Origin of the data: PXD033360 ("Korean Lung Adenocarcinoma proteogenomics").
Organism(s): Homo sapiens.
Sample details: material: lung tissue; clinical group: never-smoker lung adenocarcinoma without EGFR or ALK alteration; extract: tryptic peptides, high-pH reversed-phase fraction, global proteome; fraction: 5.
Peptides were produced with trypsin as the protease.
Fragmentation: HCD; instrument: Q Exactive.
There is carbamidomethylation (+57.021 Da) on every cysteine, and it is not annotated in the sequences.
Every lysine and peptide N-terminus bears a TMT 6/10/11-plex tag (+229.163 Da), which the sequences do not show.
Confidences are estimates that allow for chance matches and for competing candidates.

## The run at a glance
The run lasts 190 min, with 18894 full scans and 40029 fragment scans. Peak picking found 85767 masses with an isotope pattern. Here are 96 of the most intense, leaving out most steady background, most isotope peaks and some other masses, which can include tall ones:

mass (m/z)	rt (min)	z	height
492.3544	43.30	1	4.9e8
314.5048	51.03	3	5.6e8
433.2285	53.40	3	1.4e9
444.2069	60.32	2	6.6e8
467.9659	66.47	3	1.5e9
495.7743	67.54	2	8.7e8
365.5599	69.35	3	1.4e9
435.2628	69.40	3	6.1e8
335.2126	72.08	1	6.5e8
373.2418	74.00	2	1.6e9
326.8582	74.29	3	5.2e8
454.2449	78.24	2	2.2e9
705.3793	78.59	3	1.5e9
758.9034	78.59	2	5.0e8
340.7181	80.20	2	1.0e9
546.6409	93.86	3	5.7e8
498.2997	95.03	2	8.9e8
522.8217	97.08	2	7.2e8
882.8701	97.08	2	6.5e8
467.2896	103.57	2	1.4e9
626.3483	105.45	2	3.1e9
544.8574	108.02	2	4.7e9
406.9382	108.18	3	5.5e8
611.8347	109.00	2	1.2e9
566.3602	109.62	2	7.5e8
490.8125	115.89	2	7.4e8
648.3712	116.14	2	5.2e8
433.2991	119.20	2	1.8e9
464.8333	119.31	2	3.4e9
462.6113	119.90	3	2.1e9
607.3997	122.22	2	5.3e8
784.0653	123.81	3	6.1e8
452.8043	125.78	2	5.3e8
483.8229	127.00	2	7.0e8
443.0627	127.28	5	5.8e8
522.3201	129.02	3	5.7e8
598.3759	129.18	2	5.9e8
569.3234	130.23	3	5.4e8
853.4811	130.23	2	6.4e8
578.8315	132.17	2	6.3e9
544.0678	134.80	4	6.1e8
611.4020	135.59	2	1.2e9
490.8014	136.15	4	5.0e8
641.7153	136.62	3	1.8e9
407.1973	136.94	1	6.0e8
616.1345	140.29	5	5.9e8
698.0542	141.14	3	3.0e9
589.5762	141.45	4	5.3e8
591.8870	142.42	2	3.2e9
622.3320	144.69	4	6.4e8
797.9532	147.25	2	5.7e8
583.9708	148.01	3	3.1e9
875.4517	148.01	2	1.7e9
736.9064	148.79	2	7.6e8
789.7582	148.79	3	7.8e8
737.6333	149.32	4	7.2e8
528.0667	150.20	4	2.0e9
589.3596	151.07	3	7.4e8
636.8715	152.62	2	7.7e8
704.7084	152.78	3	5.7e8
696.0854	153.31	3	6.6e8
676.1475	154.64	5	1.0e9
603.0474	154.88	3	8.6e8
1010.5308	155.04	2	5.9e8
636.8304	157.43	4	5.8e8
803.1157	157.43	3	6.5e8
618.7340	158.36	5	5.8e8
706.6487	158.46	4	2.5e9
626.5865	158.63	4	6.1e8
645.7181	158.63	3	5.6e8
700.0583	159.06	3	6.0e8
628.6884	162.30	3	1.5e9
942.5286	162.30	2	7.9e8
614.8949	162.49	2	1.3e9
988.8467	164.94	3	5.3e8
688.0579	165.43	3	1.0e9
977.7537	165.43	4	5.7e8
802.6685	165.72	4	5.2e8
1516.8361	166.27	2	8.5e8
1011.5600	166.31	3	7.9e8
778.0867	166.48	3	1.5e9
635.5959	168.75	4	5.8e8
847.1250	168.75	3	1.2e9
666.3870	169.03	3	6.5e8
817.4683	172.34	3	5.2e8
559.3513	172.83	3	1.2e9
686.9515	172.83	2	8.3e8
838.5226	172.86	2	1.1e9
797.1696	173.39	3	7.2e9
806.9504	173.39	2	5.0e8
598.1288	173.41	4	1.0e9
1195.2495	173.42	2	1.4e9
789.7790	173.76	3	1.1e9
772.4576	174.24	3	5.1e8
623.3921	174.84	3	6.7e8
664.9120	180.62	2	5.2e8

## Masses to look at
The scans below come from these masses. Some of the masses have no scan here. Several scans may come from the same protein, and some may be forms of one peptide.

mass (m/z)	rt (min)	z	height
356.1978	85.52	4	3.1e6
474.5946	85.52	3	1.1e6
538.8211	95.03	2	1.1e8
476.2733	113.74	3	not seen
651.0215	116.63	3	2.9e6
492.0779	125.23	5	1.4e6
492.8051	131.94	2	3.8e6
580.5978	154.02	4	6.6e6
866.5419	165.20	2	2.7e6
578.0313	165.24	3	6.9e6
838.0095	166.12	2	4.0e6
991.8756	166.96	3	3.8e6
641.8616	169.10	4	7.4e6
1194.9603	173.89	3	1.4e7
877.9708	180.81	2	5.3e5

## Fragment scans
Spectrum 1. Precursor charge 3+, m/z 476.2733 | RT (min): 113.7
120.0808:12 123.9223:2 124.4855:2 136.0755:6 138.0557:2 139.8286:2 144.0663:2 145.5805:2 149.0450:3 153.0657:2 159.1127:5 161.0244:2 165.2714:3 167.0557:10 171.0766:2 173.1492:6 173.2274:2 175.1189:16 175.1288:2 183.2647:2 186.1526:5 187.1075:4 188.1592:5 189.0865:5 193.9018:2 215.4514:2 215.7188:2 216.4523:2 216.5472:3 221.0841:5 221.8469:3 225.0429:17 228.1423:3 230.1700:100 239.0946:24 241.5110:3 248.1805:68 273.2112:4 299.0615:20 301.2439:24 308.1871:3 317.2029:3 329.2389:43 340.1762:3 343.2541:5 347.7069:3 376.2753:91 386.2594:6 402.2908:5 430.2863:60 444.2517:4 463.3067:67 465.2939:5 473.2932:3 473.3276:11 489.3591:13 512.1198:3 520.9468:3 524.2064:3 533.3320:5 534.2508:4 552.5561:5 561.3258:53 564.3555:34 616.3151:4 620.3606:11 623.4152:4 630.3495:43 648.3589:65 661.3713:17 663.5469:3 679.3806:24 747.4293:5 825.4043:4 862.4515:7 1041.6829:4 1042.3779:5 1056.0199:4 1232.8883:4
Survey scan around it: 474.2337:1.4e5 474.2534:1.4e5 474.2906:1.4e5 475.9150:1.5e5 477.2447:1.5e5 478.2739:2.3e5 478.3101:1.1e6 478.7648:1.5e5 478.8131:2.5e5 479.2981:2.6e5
Best candidate: VTMSVDTSK with an M+1 precursor (confidence 0.99)
Protein: Immunoglobulin heavy variable 4-28 (IGHV4-28, A0A0C4DH34)
Identified fragments: 159.1127 = int SV-28, 171.0766 = int TS-18, 187.1075 = int SV, 189.0865 = int TS, 230.1700 = whole tag, 301.2439 = a1, 329.2389 = b1, 376.2753 = y1, 402.2908 = a2, 430.2863 = b2, 463.3067 = y2, 533.3320 = a3, 561.3258 = b3, 564.3555 = y3, 620.3606 = a4, 630.3495 = b4-18, 648.3589 = b4, 661.3713 = y4-18, 679.3806 = y4, 747.4293 = b5, 862.4515 = b6

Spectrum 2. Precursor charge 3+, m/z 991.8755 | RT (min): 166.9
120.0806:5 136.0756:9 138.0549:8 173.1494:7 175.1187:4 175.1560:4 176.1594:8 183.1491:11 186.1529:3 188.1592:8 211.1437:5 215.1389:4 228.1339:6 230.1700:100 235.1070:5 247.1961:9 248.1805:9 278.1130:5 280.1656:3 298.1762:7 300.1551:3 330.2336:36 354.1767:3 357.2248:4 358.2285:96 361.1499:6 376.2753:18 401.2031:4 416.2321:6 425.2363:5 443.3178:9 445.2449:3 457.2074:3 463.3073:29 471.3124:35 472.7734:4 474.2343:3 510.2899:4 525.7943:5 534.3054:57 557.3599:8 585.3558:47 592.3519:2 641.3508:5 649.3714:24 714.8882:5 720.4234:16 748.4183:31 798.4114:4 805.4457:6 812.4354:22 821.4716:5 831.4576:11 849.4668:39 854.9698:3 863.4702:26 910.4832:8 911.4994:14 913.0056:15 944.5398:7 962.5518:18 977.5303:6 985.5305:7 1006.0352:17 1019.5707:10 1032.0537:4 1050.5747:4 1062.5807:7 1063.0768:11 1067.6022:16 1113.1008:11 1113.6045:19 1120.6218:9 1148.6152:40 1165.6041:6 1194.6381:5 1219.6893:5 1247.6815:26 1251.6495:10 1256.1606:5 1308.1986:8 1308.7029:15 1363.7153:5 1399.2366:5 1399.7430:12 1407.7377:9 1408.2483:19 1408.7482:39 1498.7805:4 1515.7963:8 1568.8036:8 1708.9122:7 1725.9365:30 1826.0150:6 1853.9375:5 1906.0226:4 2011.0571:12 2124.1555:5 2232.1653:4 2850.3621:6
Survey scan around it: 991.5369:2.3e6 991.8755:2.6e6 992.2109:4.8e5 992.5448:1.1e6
Best candidate: QLNYTIGEVPISFVDRVYGESK with an M+1 precursor (confidence 0.99)
Protein: Dolichol-phosphate mannosyltransferase subunit 1 (DPM1, O60762)
Identified fragments: 120.0806 = Imm-F, 136.0756 = Imm-Y, 183.1491 = int PI-28, 211.1437 = int PI, 215.1389 = int TI, 228.1339 = int LN, 230.1700 = whole tag, 235.1070 = int SF, 278.1130 = int NY, 280.1656 = int PIS-18, 298.1762 = int PIS, 300.1551 = int IGE, 330.2336 = a1, 358.2285 = b1, 376.2753 = y1, 401.2031 = int TIGE, 443.3178 = a2, 445.2449 = int PISF, 463.3073 = y2, 471.3124 = b2, 525.7943 = y7-17^2, 534.3054 = y7^2, 557.3599 = a3, 585.3558 = b3, 592.3519 = y3, 641.3508 = y9^2, 649.3714 = y4, 714.8882 = y10^2, 720.4234 = a4, 748.4183 = b4, 812.4354 = y5, 821.4716 = a5, 831.4576 = b5-18, 849.4668 = b5, 863.4702 = y13^2, 911.4994 = y6, 913.0056 = y14^2, 944.5398 = b6-18, 962.5518 = b6, 977.5303 = y15^2, 985.5305 = precursor-18^3, 1006.0352 = y16^2, 1019.5707 = b7, 1050.5747 = y7-17, 1062.5807 = y17^2, 1063.0768 = y17^2 13C, 1067.6022 = y7, 1113.1008 = y18^2, 1113.6045 = y18^2 13C, 1120.6218 = a8, 1148.6152 = b8, 1165.6041 = y8-17, 1194.6381 = y19^2, 1219.6893 = a9, 1247.6815 = b9, 1251.6495 = y20^2, 1308.1986 = y21^2, 1308.7029 = y21^2 13C, 1498.7805 = y11-17, 1515.7963 = y11, 1708.9122 = y13-17, 1725.9365 = y13, 1906.0226 = b15, 2011.0571 = y16, 2124.1555 = y17

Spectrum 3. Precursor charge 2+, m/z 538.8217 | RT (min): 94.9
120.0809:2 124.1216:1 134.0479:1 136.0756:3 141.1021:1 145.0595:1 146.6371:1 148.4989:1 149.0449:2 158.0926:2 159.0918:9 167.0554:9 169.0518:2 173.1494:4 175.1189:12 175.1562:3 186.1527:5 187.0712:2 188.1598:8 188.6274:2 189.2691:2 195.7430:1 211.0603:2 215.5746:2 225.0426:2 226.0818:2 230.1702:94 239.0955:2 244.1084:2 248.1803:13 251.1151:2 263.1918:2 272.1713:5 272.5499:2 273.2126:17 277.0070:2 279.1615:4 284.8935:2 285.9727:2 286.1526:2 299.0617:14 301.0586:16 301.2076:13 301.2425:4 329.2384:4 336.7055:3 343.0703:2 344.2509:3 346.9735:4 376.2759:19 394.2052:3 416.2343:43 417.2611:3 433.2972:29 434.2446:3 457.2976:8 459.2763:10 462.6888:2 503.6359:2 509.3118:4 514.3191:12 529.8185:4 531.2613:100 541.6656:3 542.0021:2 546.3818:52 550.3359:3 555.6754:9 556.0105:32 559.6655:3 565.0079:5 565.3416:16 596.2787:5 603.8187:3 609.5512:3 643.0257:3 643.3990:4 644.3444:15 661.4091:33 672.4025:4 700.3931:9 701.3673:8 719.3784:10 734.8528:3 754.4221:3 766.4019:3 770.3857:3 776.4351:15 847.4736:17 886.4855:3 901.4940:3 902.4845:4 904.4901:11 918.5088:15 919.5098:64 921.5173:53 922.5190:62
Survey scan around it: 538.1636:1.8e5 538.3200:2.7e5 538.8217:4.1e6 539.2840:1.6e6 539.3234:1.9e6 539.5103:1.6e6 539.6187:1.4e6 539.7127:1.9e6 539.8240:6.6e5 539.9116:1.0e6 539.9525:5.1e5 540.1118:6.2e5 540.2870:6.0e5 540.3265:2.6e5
Best candidate: no peptide assigned

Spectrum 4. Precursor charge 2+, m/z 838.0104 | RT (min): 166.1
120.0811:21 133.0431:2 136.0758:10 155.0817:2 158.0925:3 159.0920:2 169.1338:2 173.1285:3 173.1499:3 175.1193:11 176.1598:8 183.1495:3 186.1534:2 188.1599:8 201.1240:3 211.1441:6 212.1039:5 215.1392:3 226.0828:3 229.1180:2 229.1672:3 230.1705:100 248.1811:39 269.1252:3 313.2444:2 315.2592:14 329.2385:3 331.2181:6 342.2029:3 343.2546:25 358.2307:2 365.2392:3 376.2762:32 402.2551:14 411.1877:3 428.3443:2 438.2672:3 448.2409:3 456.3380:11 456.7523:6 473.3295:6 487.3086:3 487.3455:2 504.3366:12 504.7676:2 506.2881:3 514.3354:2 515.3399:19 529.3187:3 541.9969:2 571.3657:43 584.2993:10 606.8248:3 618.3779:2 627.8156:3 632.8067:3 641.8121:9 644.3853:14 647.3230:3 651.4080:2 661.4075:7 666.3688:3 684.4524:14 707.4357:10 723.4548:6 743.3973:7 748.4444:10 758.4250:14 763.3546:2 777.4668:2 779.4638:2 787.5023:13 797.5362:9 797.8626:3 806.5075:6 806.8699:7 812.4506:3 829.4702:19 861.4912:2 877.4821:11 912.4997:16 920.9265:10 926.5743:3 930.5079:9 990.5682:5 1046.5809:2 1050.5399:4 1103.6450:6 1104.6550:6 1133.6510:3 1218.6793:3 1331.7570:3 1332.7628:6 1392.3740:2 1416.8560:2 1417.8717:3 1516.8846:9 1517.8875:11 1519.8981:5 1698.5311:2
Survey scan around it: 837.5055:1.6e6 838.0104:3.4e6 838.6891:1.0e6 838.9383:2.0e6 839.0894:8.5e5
Best candidate: no confident match

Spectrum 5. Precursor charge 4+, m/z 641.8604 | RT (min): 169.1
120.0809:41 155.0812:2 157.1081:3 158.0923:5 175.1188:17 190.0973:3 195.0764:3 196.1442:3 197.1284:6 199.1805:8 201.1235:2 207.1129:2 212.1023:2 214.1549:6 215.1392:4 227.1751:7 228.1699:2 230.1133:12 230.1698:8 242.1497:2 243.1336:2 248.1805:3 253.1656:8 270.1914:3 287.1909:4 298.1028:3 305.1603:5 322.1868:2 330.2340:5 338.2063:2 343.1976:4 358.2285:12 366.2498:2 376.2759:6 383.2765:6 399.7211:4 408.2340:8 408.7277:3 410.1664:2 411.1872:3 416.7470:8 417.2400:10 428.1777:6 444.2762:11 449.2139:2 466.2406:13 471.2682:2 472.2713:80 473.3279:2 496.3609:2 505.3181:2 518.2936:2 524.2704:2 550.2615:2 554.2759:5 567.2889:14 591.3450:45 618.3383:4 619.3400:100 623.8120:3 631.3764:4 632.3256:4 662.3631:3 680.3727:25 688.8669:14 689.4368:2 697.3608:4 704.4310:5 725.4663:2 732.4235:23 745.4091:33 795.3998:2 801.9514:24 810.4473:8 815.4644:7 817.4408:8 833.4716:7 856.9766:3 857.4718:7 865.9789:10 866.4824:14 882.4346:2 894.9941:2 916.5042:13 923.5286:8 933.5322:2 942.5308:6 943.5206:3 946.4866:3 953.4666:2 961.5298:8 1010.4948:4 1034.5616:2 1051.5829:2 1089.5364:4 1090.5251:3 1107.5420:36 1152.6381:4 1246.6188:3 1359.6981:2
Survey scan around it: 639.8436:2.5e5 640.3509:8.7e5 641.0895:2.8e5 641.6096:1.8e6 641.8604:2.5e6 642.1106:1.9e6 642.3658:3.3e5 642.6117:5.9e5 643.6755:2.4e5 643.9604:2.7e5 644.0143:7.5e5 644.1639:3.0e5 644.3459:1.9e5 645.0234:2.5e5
Best candidate: GANFLTQILLRPGASDLTGSFR with an M+1 precursor (confidence 0.99)
Protein: Dolichol-phosphate mannosyltransferase subunit 1 (DPM1, O60762)
Identified fragments: 120.0809 = Imm-F, 155.0812 = int PG, 157.1081 = y1-18, 158.0923 = y1-17, 175.1188 = y1, 197.1284 = int LT-18, 199.1805 = int IL-28, 212.1023 = int TQ-18, 214.1549 = int QI-28, 215.1392 = int LT, 227.1751 = int IL, 230.1133 = int TQ, 230.1698 = whole tag, 242.1497 = int QI, 270.1914 = int LR, 287.1909 = b1, 305.1603 = y2-17, 322.1868 = y2, 330.2340 = a2, 343.1976 = int LTQ, 358.2285 = b2, 383.2765 = int LLR, 428.1777 = int PGASD, 444.2762 = a3, 449.2139 = y4-17, 466.2406 = y4, 472.2713 = b3, 496.3609 = int ILLR, 550.2615 = y5-17, 554.2759 = y11^2, 567.2889 = y5, 591.3450 = a4, 619.3400 = b4, 623.8120 = y12-17^2, 632.3256 = y12^2, 662.3631 = y6-18, 680.3727 = y6, 688.8669 = y13^2, 704.4310 = a5, 732.4235 = b5, 745.4091 = y14^2, 795.3998 = y7, 801.9514 = y15^2, 815.4644 = b6-18, 833.4716 = b6, 856.9766 = y16-18^2, 857.4718 = y16-17^2, 865.9789 = y16^2, 866.4824 = y16^2 13C, 882.4346 = y8, 916.5042 = y17^2, 933.5322 = b16-18^2, 942.5308 = b16^2, 943.5206 = b7-18, 953.4666 = y9, 961.5298 = b7, 1010.4948 = y10, 1089.5364 = y11-18, 1090.5251 = y11-17, 1107.5420 = y11, 1246.6188 = y12-17, 1359.6981 = y13-17

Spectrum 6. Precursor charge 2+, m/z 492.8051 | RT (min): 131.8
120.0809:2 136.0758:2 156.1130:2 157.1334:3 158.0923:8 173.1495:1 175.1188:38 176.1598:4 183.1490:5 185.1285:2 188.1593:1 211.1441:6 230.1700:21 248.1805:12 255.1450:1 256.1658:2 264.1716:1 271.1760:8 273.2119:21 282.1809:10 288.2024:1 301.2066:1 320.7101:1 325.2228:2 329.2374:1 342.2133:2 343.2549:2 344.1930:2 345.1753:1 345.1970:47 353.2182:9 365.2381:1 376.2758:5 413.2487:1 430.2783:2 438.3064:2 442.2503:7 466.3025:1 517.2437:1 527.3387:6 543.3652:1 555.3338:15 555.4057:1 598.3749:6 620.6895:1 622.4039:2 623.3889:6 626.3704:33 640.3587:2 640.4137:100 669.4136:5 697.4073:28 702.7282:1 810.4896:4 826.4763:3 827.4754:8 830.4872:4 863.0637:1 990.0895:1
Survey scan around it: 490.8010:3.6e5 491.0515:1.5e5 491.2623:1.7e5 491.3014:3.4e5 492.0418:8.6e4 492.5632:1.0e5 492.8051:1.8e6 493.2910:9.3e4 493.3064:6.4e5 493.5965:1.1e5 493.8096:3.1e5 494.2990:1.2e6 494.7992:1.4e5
Best candidate: DPLAALR (confidence 0.99)
Protein: E3 ubiquitin-protein ligase UBR4 (UBR4, Q5T4S7)
Identified fragments: 157.1334 = int LA-28, 158.0923 = y1-17, 175.1188 = y1, 183.1490 = int PL-28, 185.1285 = int LA, 211.1441 = int PL, 230.1700 = whole tag, 256.1658 = int LAA, 271.1760 = y2-17, 282.1809 = int PLA, 288.2024 = y2, 320.7101 = y6^2, 342.2133 = y3-17, 345.1970 = b1, 353.2182 = int PLAA, 413.2487 = y4-17, 430.2783 = y4, 442.2503 = b2, 466.3025 = int PLAAL, 527.3387 = a3, 543.3652 = y5, 555.3338 = b3, 598.3749 = a4, 623.3889 = y6-17, 626.3704 = b4, 640.4137 = y6, 669.4136 = a5, 697.4073 = b5, 810.4896 = b6

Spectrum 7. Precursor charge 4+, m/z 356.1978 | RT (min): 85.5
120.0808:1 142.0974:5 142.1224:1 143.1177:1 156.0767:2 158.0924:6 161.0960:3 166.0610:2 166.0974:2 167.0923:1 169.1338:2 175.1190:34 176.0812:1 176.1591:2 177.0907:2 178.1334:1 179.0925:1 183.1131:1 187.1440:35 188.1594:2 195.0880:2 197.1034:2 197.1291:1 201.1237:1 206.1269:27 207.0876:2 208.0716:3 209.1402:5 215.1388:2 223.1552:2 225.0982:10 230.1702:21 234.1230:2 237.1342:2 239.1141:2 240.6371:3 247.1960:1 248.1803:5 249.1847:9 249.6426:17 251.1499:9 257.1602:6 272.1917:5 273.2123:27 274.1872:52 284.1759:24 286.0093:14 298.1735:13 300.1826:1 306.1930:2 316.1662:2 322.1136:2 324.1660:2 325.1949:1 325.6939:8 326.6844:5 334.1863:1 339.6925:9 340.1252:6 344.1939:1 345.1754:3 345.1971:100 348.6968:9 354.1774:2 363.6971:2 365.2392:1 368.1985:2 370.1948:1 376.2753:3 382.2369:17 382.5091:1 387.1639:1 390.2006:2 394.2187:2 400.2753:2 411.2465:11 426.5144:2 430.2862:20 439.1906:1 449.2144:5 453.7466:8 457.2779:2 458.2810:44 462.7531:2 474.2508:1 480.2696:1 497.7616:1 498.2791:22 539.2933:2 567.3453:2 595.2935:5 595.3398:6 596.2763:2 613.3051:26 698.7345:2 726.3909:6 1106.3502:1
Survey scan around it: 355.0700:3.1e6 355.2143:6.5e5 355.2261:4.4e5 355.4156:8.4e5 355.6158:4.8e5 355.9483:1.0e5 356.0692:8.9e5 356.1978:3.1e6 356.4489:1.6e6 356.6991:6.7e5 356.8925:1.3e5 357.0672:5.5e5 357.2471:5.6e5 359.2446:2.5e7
Best candidate: DLHTLDSHVR (confidence 0.99)
Protein: E3 ubiquitin-protein ligase UBR4 (UBR4, Q5T4S7)
Identified fragments: 158.0924 = y1-17, 175.1190 = y1, 187.1440 = int TL-28, 197.1034 = int SH-28, 197.1291 = int TL-18, 206.1269 = y3^2, 207.0876 = int SH-18, 209.1402 = int HV-28, 215.1388 = int TL, 223.1552 = int LH-28, 225.0982 = int SH, 230.1702 = whole tag, 237.1342 = int HV, 239.1141 = int HT, 240.6371 = y4-18^2, 249.6426 = y4^2, 251.1499 = int LH, 257.1602 = y2-17, 274.1872 = y2, 298.1735 = b3^2, 322.1136 = int DSH-18, 324.1660 = int SHV, 339.6925 = b4-18^2, 340.1252 = int DSH, 345.1971 = b1, 348.6968 = b4^2, 363.6971 = y6^2, 394.2187 = y3-17, 411.2465 = y3, 430.2862 = a2, 439.1906 = int DSHV, 453.7466 = b6-18^2, 458.2810 = b2, 462.7531 = b6^2, 480.2696 = y4-18, 498.2791 = y4, 539.2933 = y9^2, 567.3453 = a3, 595.2935 = y5-18, 595.3398 = b3, 596.2763 = y5-17, 613.3051 = y5, 726.3909 = y6

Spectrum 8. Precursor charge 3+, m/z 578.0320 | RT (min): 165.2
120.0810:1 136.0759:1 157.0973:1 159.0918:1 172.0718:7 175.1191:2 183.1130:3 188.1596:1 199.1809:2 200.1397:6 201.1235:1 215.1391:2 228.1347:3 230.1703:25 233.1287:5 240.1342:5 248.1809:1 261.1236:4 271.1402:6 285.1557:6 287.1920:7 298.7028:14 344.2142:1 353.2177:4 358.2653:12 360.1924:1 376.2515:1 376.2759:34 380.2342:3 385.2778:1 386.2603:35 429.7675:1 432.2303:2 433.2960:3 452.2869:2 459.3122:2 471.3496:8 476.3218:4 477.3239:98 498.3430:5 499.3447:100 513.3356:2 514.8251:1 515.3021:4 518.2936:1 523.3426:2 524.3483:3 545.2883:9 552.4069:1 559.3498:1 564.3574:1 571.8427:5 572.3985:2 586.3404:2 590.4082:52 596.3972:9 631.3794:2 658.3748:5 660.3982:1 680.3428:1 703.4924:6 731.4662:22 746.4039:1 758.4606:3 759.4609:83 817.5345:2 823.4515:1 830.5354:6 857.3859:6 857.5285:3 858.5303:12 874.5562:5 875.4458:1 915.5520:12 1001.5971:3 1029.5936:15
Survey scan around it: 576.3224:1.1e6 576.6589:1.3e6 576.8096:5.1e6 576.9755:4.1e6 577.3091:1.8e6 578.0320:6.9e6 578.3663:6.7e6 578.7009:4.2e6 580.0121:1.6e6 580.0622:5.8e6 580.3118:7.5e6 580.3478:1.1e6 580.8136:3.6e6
Best candidate: GVLPYVGNLITK (confidence 0.99)
Protein: E3 ubiquitin-protein ligase UBR4 (UBR4, Q5T4S7)
Identified fragments: 136.0759 = Imm-Y, 157.0973 = int VG, 172.0718 = int GN, 200.1397 = int NL-28, 215.1391 = int IT, 228.1347 = int NL, 230.1703 = whole tag, 233.1287 = int PY-28, 261.1236 = int PY, 271.1402 = int VGN, 285.1557 = int GNL, 287.1920 = b1, 358.2653 = a2, 360.1924 = int PYV, 376.2759 = y1, 386.2603 = b2, 459.3122 = y2-18, 471.3496 = a3, 477.3239 = y2, 499.3447 = b3, 572.3985 = y3-18, 590.4082 = y3, 596.3972 = b4, 703.4924 = y4, 731.4662 = a5, 759.4609 = b5, 817.5345 = y5, 830.5354 = a6, 857.5285 = y6-17, 858.5303 = b6, 874.5562 = y6, 915.5520 = b7, 1001.5971 = a8, 1029.5936 = b8

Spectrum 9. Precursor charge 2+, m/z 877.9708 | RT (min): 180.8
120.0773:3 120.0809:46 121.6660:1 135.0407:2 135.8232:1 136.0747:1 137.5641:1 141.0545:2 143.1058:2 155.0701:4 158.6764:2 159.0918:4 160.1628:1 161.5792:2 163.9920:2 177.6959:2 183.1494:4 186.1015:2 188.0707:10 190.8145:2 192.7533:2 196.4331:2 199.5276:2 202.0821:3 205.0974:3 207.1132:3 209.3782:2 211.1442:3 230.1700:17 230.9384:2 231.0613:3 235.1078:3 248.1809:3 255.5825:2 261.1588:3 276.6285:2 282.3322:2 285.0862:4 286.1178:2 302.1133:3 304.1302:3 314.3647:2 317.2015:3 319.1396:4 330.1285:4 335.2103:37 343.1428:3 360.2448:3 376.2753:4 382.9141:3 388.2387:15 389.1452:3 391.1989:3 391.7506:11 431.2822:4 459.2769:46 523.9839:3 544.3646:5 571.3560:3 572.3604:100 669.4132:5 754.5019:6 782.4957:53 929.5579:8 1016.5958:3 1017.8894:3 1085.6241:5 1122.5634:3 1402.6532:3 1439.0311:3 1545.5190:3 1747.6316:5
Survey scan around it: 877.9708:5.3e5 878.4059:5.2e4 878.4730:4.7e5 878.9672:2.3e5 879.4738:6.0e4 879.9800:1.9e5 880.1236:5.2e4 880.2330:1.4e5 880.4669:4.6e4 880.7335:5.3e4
Best candidate: SAALPIFSSFVSNW (confidence 0.99)
Protein: Ribosomal L1 domain-containing protein 1 (RSL1D1, O76021)
Identified fragments: 120.0809 = Imm-F, 159.0918 = Imm-W, 183.1494 = int LP-28, 202.0821 = int SN, 205.0974 = y1, 207.1132 = int FS-28, 211.1442 = int LP, 230.1700 = whole tag, 235.1078 = int FS, 261.1588 = int IF, 302.1133 = y2-17, 317.2015 = b1, 319.1396 = y2, 360.2448 = a2, 388.2387 = b2, 389.1452 = y3-17, 431.2822 = a3, 459.2769 = b3, 544.3646 = a4, 572.3604 = b4, 669.4132 = b5, 754.5019 = a6, 782.4957 = b6, 929.5579 = b7, 1016.5958 = b8, 1085.6241 = b9-18

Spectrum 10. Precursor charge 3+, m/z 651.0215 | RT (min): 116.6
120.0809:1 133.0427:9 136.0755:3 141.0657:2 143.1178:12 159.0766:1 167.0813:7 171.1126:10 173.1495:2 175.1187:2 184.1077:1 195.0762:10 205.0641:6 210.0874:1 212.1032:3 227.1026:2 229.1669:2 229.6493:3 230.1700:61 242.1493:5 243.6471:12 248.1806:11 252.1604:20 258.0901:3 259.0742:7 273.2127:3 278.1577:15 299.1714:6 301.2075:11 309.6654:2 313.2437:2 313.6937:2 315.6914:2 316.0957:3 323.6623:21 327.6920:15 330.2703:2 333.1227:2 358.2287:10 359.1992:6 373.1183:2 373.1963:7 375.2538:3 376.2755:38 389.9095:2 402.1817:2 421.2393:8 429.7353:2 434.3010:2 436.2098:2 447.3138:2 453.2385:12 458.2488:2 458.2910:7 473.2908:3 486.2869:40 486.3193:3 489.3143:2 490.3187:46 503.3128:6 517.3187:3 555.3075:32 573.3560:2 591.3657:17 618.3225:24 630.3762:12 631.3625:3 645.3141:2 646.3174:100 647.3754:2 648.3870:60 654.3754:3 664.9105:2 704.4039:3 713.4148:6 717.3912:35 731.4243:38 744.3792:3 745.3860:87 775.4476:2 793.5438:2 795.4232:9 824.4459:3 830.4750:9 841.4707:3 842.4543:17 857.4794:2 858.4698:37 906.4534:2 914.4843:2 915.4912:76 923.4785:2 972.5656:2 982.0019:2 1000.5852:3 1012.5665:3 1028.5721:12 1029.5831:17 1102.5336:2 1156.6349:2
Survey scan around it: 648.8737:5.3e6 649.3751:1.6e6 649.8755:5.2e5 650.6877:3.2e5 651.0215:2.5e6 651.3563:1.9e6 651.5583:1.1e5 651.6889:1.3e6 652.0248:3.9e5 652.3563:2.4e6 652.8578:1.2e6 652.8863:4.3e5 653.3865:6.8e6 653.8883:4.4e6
Best candidate: AGQCVIGLQM[Oxidation]GTNK (confidence 0.99)
Protein: Calponin-2 (CNN2, Q99439)
Identified fragments: 133.0427 = Imm-C(cam), 141.0657 = int GT-18, 143.1178 = int IG-28, 159.0766 = int GT, 171.1126 = int IG, 205.0641 = int M[Oxidation]G, 230.1700 = whole tag, 242.1493 = int LQ, 273.2127 = a1, 299.1714 = int GLQ, 301.2075 = b1, 315.6914 = y4-18^2, 333.1227 = int QM[Oxidation]G, 358.2287 = b2, 376.2755 = y1, 453.2385 = y6-18^2, 458.2910 = a3, 473.2908 = y2-17, 486.2869 = b3, 490.3187 = y2, 573.3560 = y3-18, 591.3657 = y3, 618.3225 = a4, 630.3762 = y4-18, 631.3625 = y4-17, 646.3174 = b4, 648.3870 = y4, 717.3912 = a5, 731.4243 = y5-64, 745.3860 = b5, 795.4232 = y5, 830.4750 = a6, 858.4698 = b6, 906.4534 = y6-17, 915.4912 = b7, 923.4785 = y6, 972.5656 = y7-64, 1000.5852 = a8, 1028.5721 = b8, 1029.5831 = y8-64, 1156.6349 = b9

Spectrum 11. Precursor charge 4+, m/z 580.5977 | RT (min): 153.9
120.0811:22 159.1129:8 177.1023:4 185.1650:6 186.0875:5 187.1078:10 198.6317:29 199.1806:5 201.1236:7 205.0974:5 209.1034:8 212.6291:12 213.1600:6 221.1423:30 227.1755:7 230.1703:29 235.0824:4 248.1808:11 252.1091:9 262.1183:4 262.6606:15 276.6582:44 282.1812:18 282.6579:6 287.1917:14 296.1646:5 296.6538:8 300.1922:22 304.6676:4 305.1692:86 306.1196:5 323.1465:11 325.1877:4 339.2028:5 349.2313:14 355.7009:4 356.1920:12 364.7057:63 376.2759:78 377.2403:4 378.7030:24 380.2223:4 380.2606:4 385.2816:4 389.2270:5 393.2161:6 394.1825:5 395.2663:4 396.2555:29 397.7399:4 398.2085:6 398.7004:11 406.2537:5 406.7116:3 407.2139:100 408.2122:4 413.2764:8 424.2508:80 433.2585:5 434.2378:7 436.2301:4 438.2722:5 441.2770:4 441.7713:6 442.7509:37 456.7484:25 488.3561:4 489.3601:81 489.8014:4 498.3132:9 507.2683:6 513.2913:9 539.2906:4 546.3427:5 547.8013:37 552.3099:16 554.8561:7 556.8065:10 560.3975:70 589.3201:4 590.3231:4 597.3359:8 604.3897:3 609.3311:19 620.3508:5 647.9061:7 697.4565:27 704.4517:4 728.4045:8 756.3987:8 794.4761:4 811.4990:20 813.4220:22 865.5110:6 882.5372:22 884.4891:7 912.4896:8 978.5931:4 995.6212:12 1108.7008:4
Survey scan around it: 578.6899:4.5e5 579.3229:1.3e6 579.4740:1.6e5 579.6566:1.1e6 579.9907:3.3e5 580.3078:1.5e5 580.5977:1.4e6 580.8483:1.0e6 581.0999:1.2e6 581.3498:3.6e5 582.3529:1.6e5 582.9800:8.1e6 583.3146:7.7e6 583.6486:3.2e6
Best candidate: GHQGFGVLSVILANHAIK (confidence 0.99)
Protein: E3 ubiquitin-protein ligase UBR4 (UBR4, Q5T4S7)
Identified fragments: 120.0811 = Imm-F, 159.1129 = int SV-28, 177.1023 = int GF-28, 185.1650 = int VL-28, 186.0875 = int QG, 187.1078 = int SV, 199.1806 = int IL-28, 201.1236 = int LS, 205.0974 = int GF, 209.1034 = int HA, 212.6291 = b2^2, 213.1600 = int VL, 227.1755 = int IL, 230.1703 = whole tag, 252.1091 = int NH, 262.1183 = int GFG, 276.6582 = b3^2, 282.1812 = int VLS-18, 287.1917 = b1, 296.1646 = b4-18^2, 296.6538 = b4-17^2, 300.1922 = int VLS, 305.1692 = b4^2, 323.1465 = int HQG, 349.2313 = y4^2, 376.2759 = y1, 378.7030 = b5^2, 394.1825 = int ANHA, 396.2555 = a2, 397.7399 = y5-17^2, 398.2085 = b6-18^2, 398.7004 = b6-17^2, 406.2537 = y5^2, 407.2139 = b6^2, 413.2764 = int LSVI, 424.2508 = b2, 433.2585 = y6-17^2, 436.2301 = int LANH, 441.7713 = y6^2, 456.7484 = b7^2, 489.3601 = y2, 489.8014 = y7-17^2, 498.3132 = y7^2, 513.2913 = b8^2, 546.3427 = y8-17^2, 547.8013 = b9-18^2, 552.3099 = b3, 554.8561 = y8^2, 556.8065 = b9^2, 560.3975 = y3, 597.3359 = b10-18^2, 604.3897 = y9^2, 609.3311 = b4, 647.9061 = y10^2, 697.4565 = y4, 704.4517 = y11^2, 728.4045 = a5, 756.3987 = b5, 794.4761 = y5-17, 811.4990 = y5, 813.4220 = b6, 865.5110 = y6-17, 882.5372 = y6, 884.4891 = a7, 912.4896 = b7, 978.5931 = y7-17, 995.6212 = y7, 1108.7008 = y8

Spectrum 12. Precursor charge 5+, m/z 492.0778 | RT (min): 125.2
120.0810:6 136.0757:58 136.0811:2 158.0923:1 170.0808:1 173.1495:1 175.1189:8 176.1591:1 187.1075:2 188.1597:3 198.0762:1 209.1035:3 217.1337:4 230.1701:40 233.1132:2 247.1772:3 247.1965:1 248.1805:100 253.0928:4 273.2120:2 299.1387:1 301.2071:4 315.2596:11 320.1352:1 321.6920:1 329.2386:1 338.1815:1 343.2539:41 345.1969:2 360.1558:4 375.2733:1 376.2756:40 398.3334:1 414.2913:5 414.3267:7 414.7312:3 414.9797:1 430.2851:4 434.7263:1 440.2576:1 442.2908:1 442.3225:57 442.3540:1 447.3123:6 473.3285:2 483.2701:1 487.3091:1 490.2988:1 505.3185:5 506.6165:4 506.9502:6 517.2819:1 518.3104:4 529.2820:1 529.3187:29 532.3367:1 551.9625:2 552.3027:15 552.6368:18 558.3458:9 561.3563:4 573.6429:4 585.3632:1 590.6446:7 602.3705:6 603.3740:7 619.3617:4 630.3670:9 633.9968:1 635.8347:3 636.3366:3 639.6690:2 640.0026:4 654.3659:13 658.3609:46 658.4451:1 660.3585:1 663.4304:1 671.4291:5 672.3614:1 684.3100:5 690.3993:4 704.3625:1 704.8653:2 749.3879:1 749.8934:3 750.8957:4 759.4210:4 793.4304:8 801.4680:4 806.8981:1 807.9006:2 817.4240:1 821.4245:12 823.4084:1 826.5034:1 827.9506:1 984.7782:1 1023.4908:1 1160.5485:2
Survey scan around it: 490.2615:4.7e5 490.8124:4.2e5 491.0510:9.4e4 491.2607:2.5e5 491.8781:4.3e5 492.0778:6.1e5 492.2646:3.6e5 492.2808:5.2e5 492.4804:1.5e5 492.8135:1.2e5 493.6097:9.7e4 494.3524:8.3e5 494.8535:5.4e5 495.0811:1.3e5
Best candidate: unidentified

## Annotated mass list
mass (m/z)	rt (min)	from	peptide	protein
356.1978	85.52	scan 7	DLHTLDSHVR	UBR4
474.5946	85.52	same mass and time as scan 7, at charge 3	DLHTLDSHVR	UBR4
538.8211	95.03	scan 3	unknown	-
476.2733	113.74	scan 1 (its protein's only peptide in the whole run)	VTMSVDTSK with an M+1 precursor	IGHV4-28 (rests on one peptide)
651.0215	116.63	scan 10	AGQCVIGLQM[Oxidation]GTNK	CNN2
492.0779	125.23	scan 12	unknown	-
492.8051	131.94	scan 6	DPLAALR	UBR4
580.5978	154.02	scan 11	GHQGFGVLSVILANHAIK	UBR4
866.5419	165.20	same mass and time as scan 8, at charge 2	GVLPYVGNLITK	UBR4
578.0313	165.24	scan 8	GVLPYVGNLITK	UBR4
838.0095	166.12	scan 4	unknown	-
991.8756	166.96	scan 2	QLNYTIGEVPISFVDRVYGESK with an M+1 precursor	DPM1
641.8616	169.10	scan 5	GANFLTQILLRPGASDLTGSFR with an M+1 precursor	DPM1
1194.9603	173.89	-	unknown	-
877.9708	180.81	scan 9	SAALPIFSSFVSNW	RSL1D1

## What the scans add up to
- Scans 2 and 5: 2 peptides of Dolichol-phosphate mannosyltransferase subunit 1 (DPM1, O60762). These scans cover residues 167-188 and 219-240 of its 260 residues.
- Scans 6, 7, 8 and 11: 4 peptides of E3 ubiquitin-protein ligase UBR4 (UBR4, Q5T4S7). These scans cover residues 437-443, 465-482, 3229-3238 and 4204-4215 of its 5183 residues.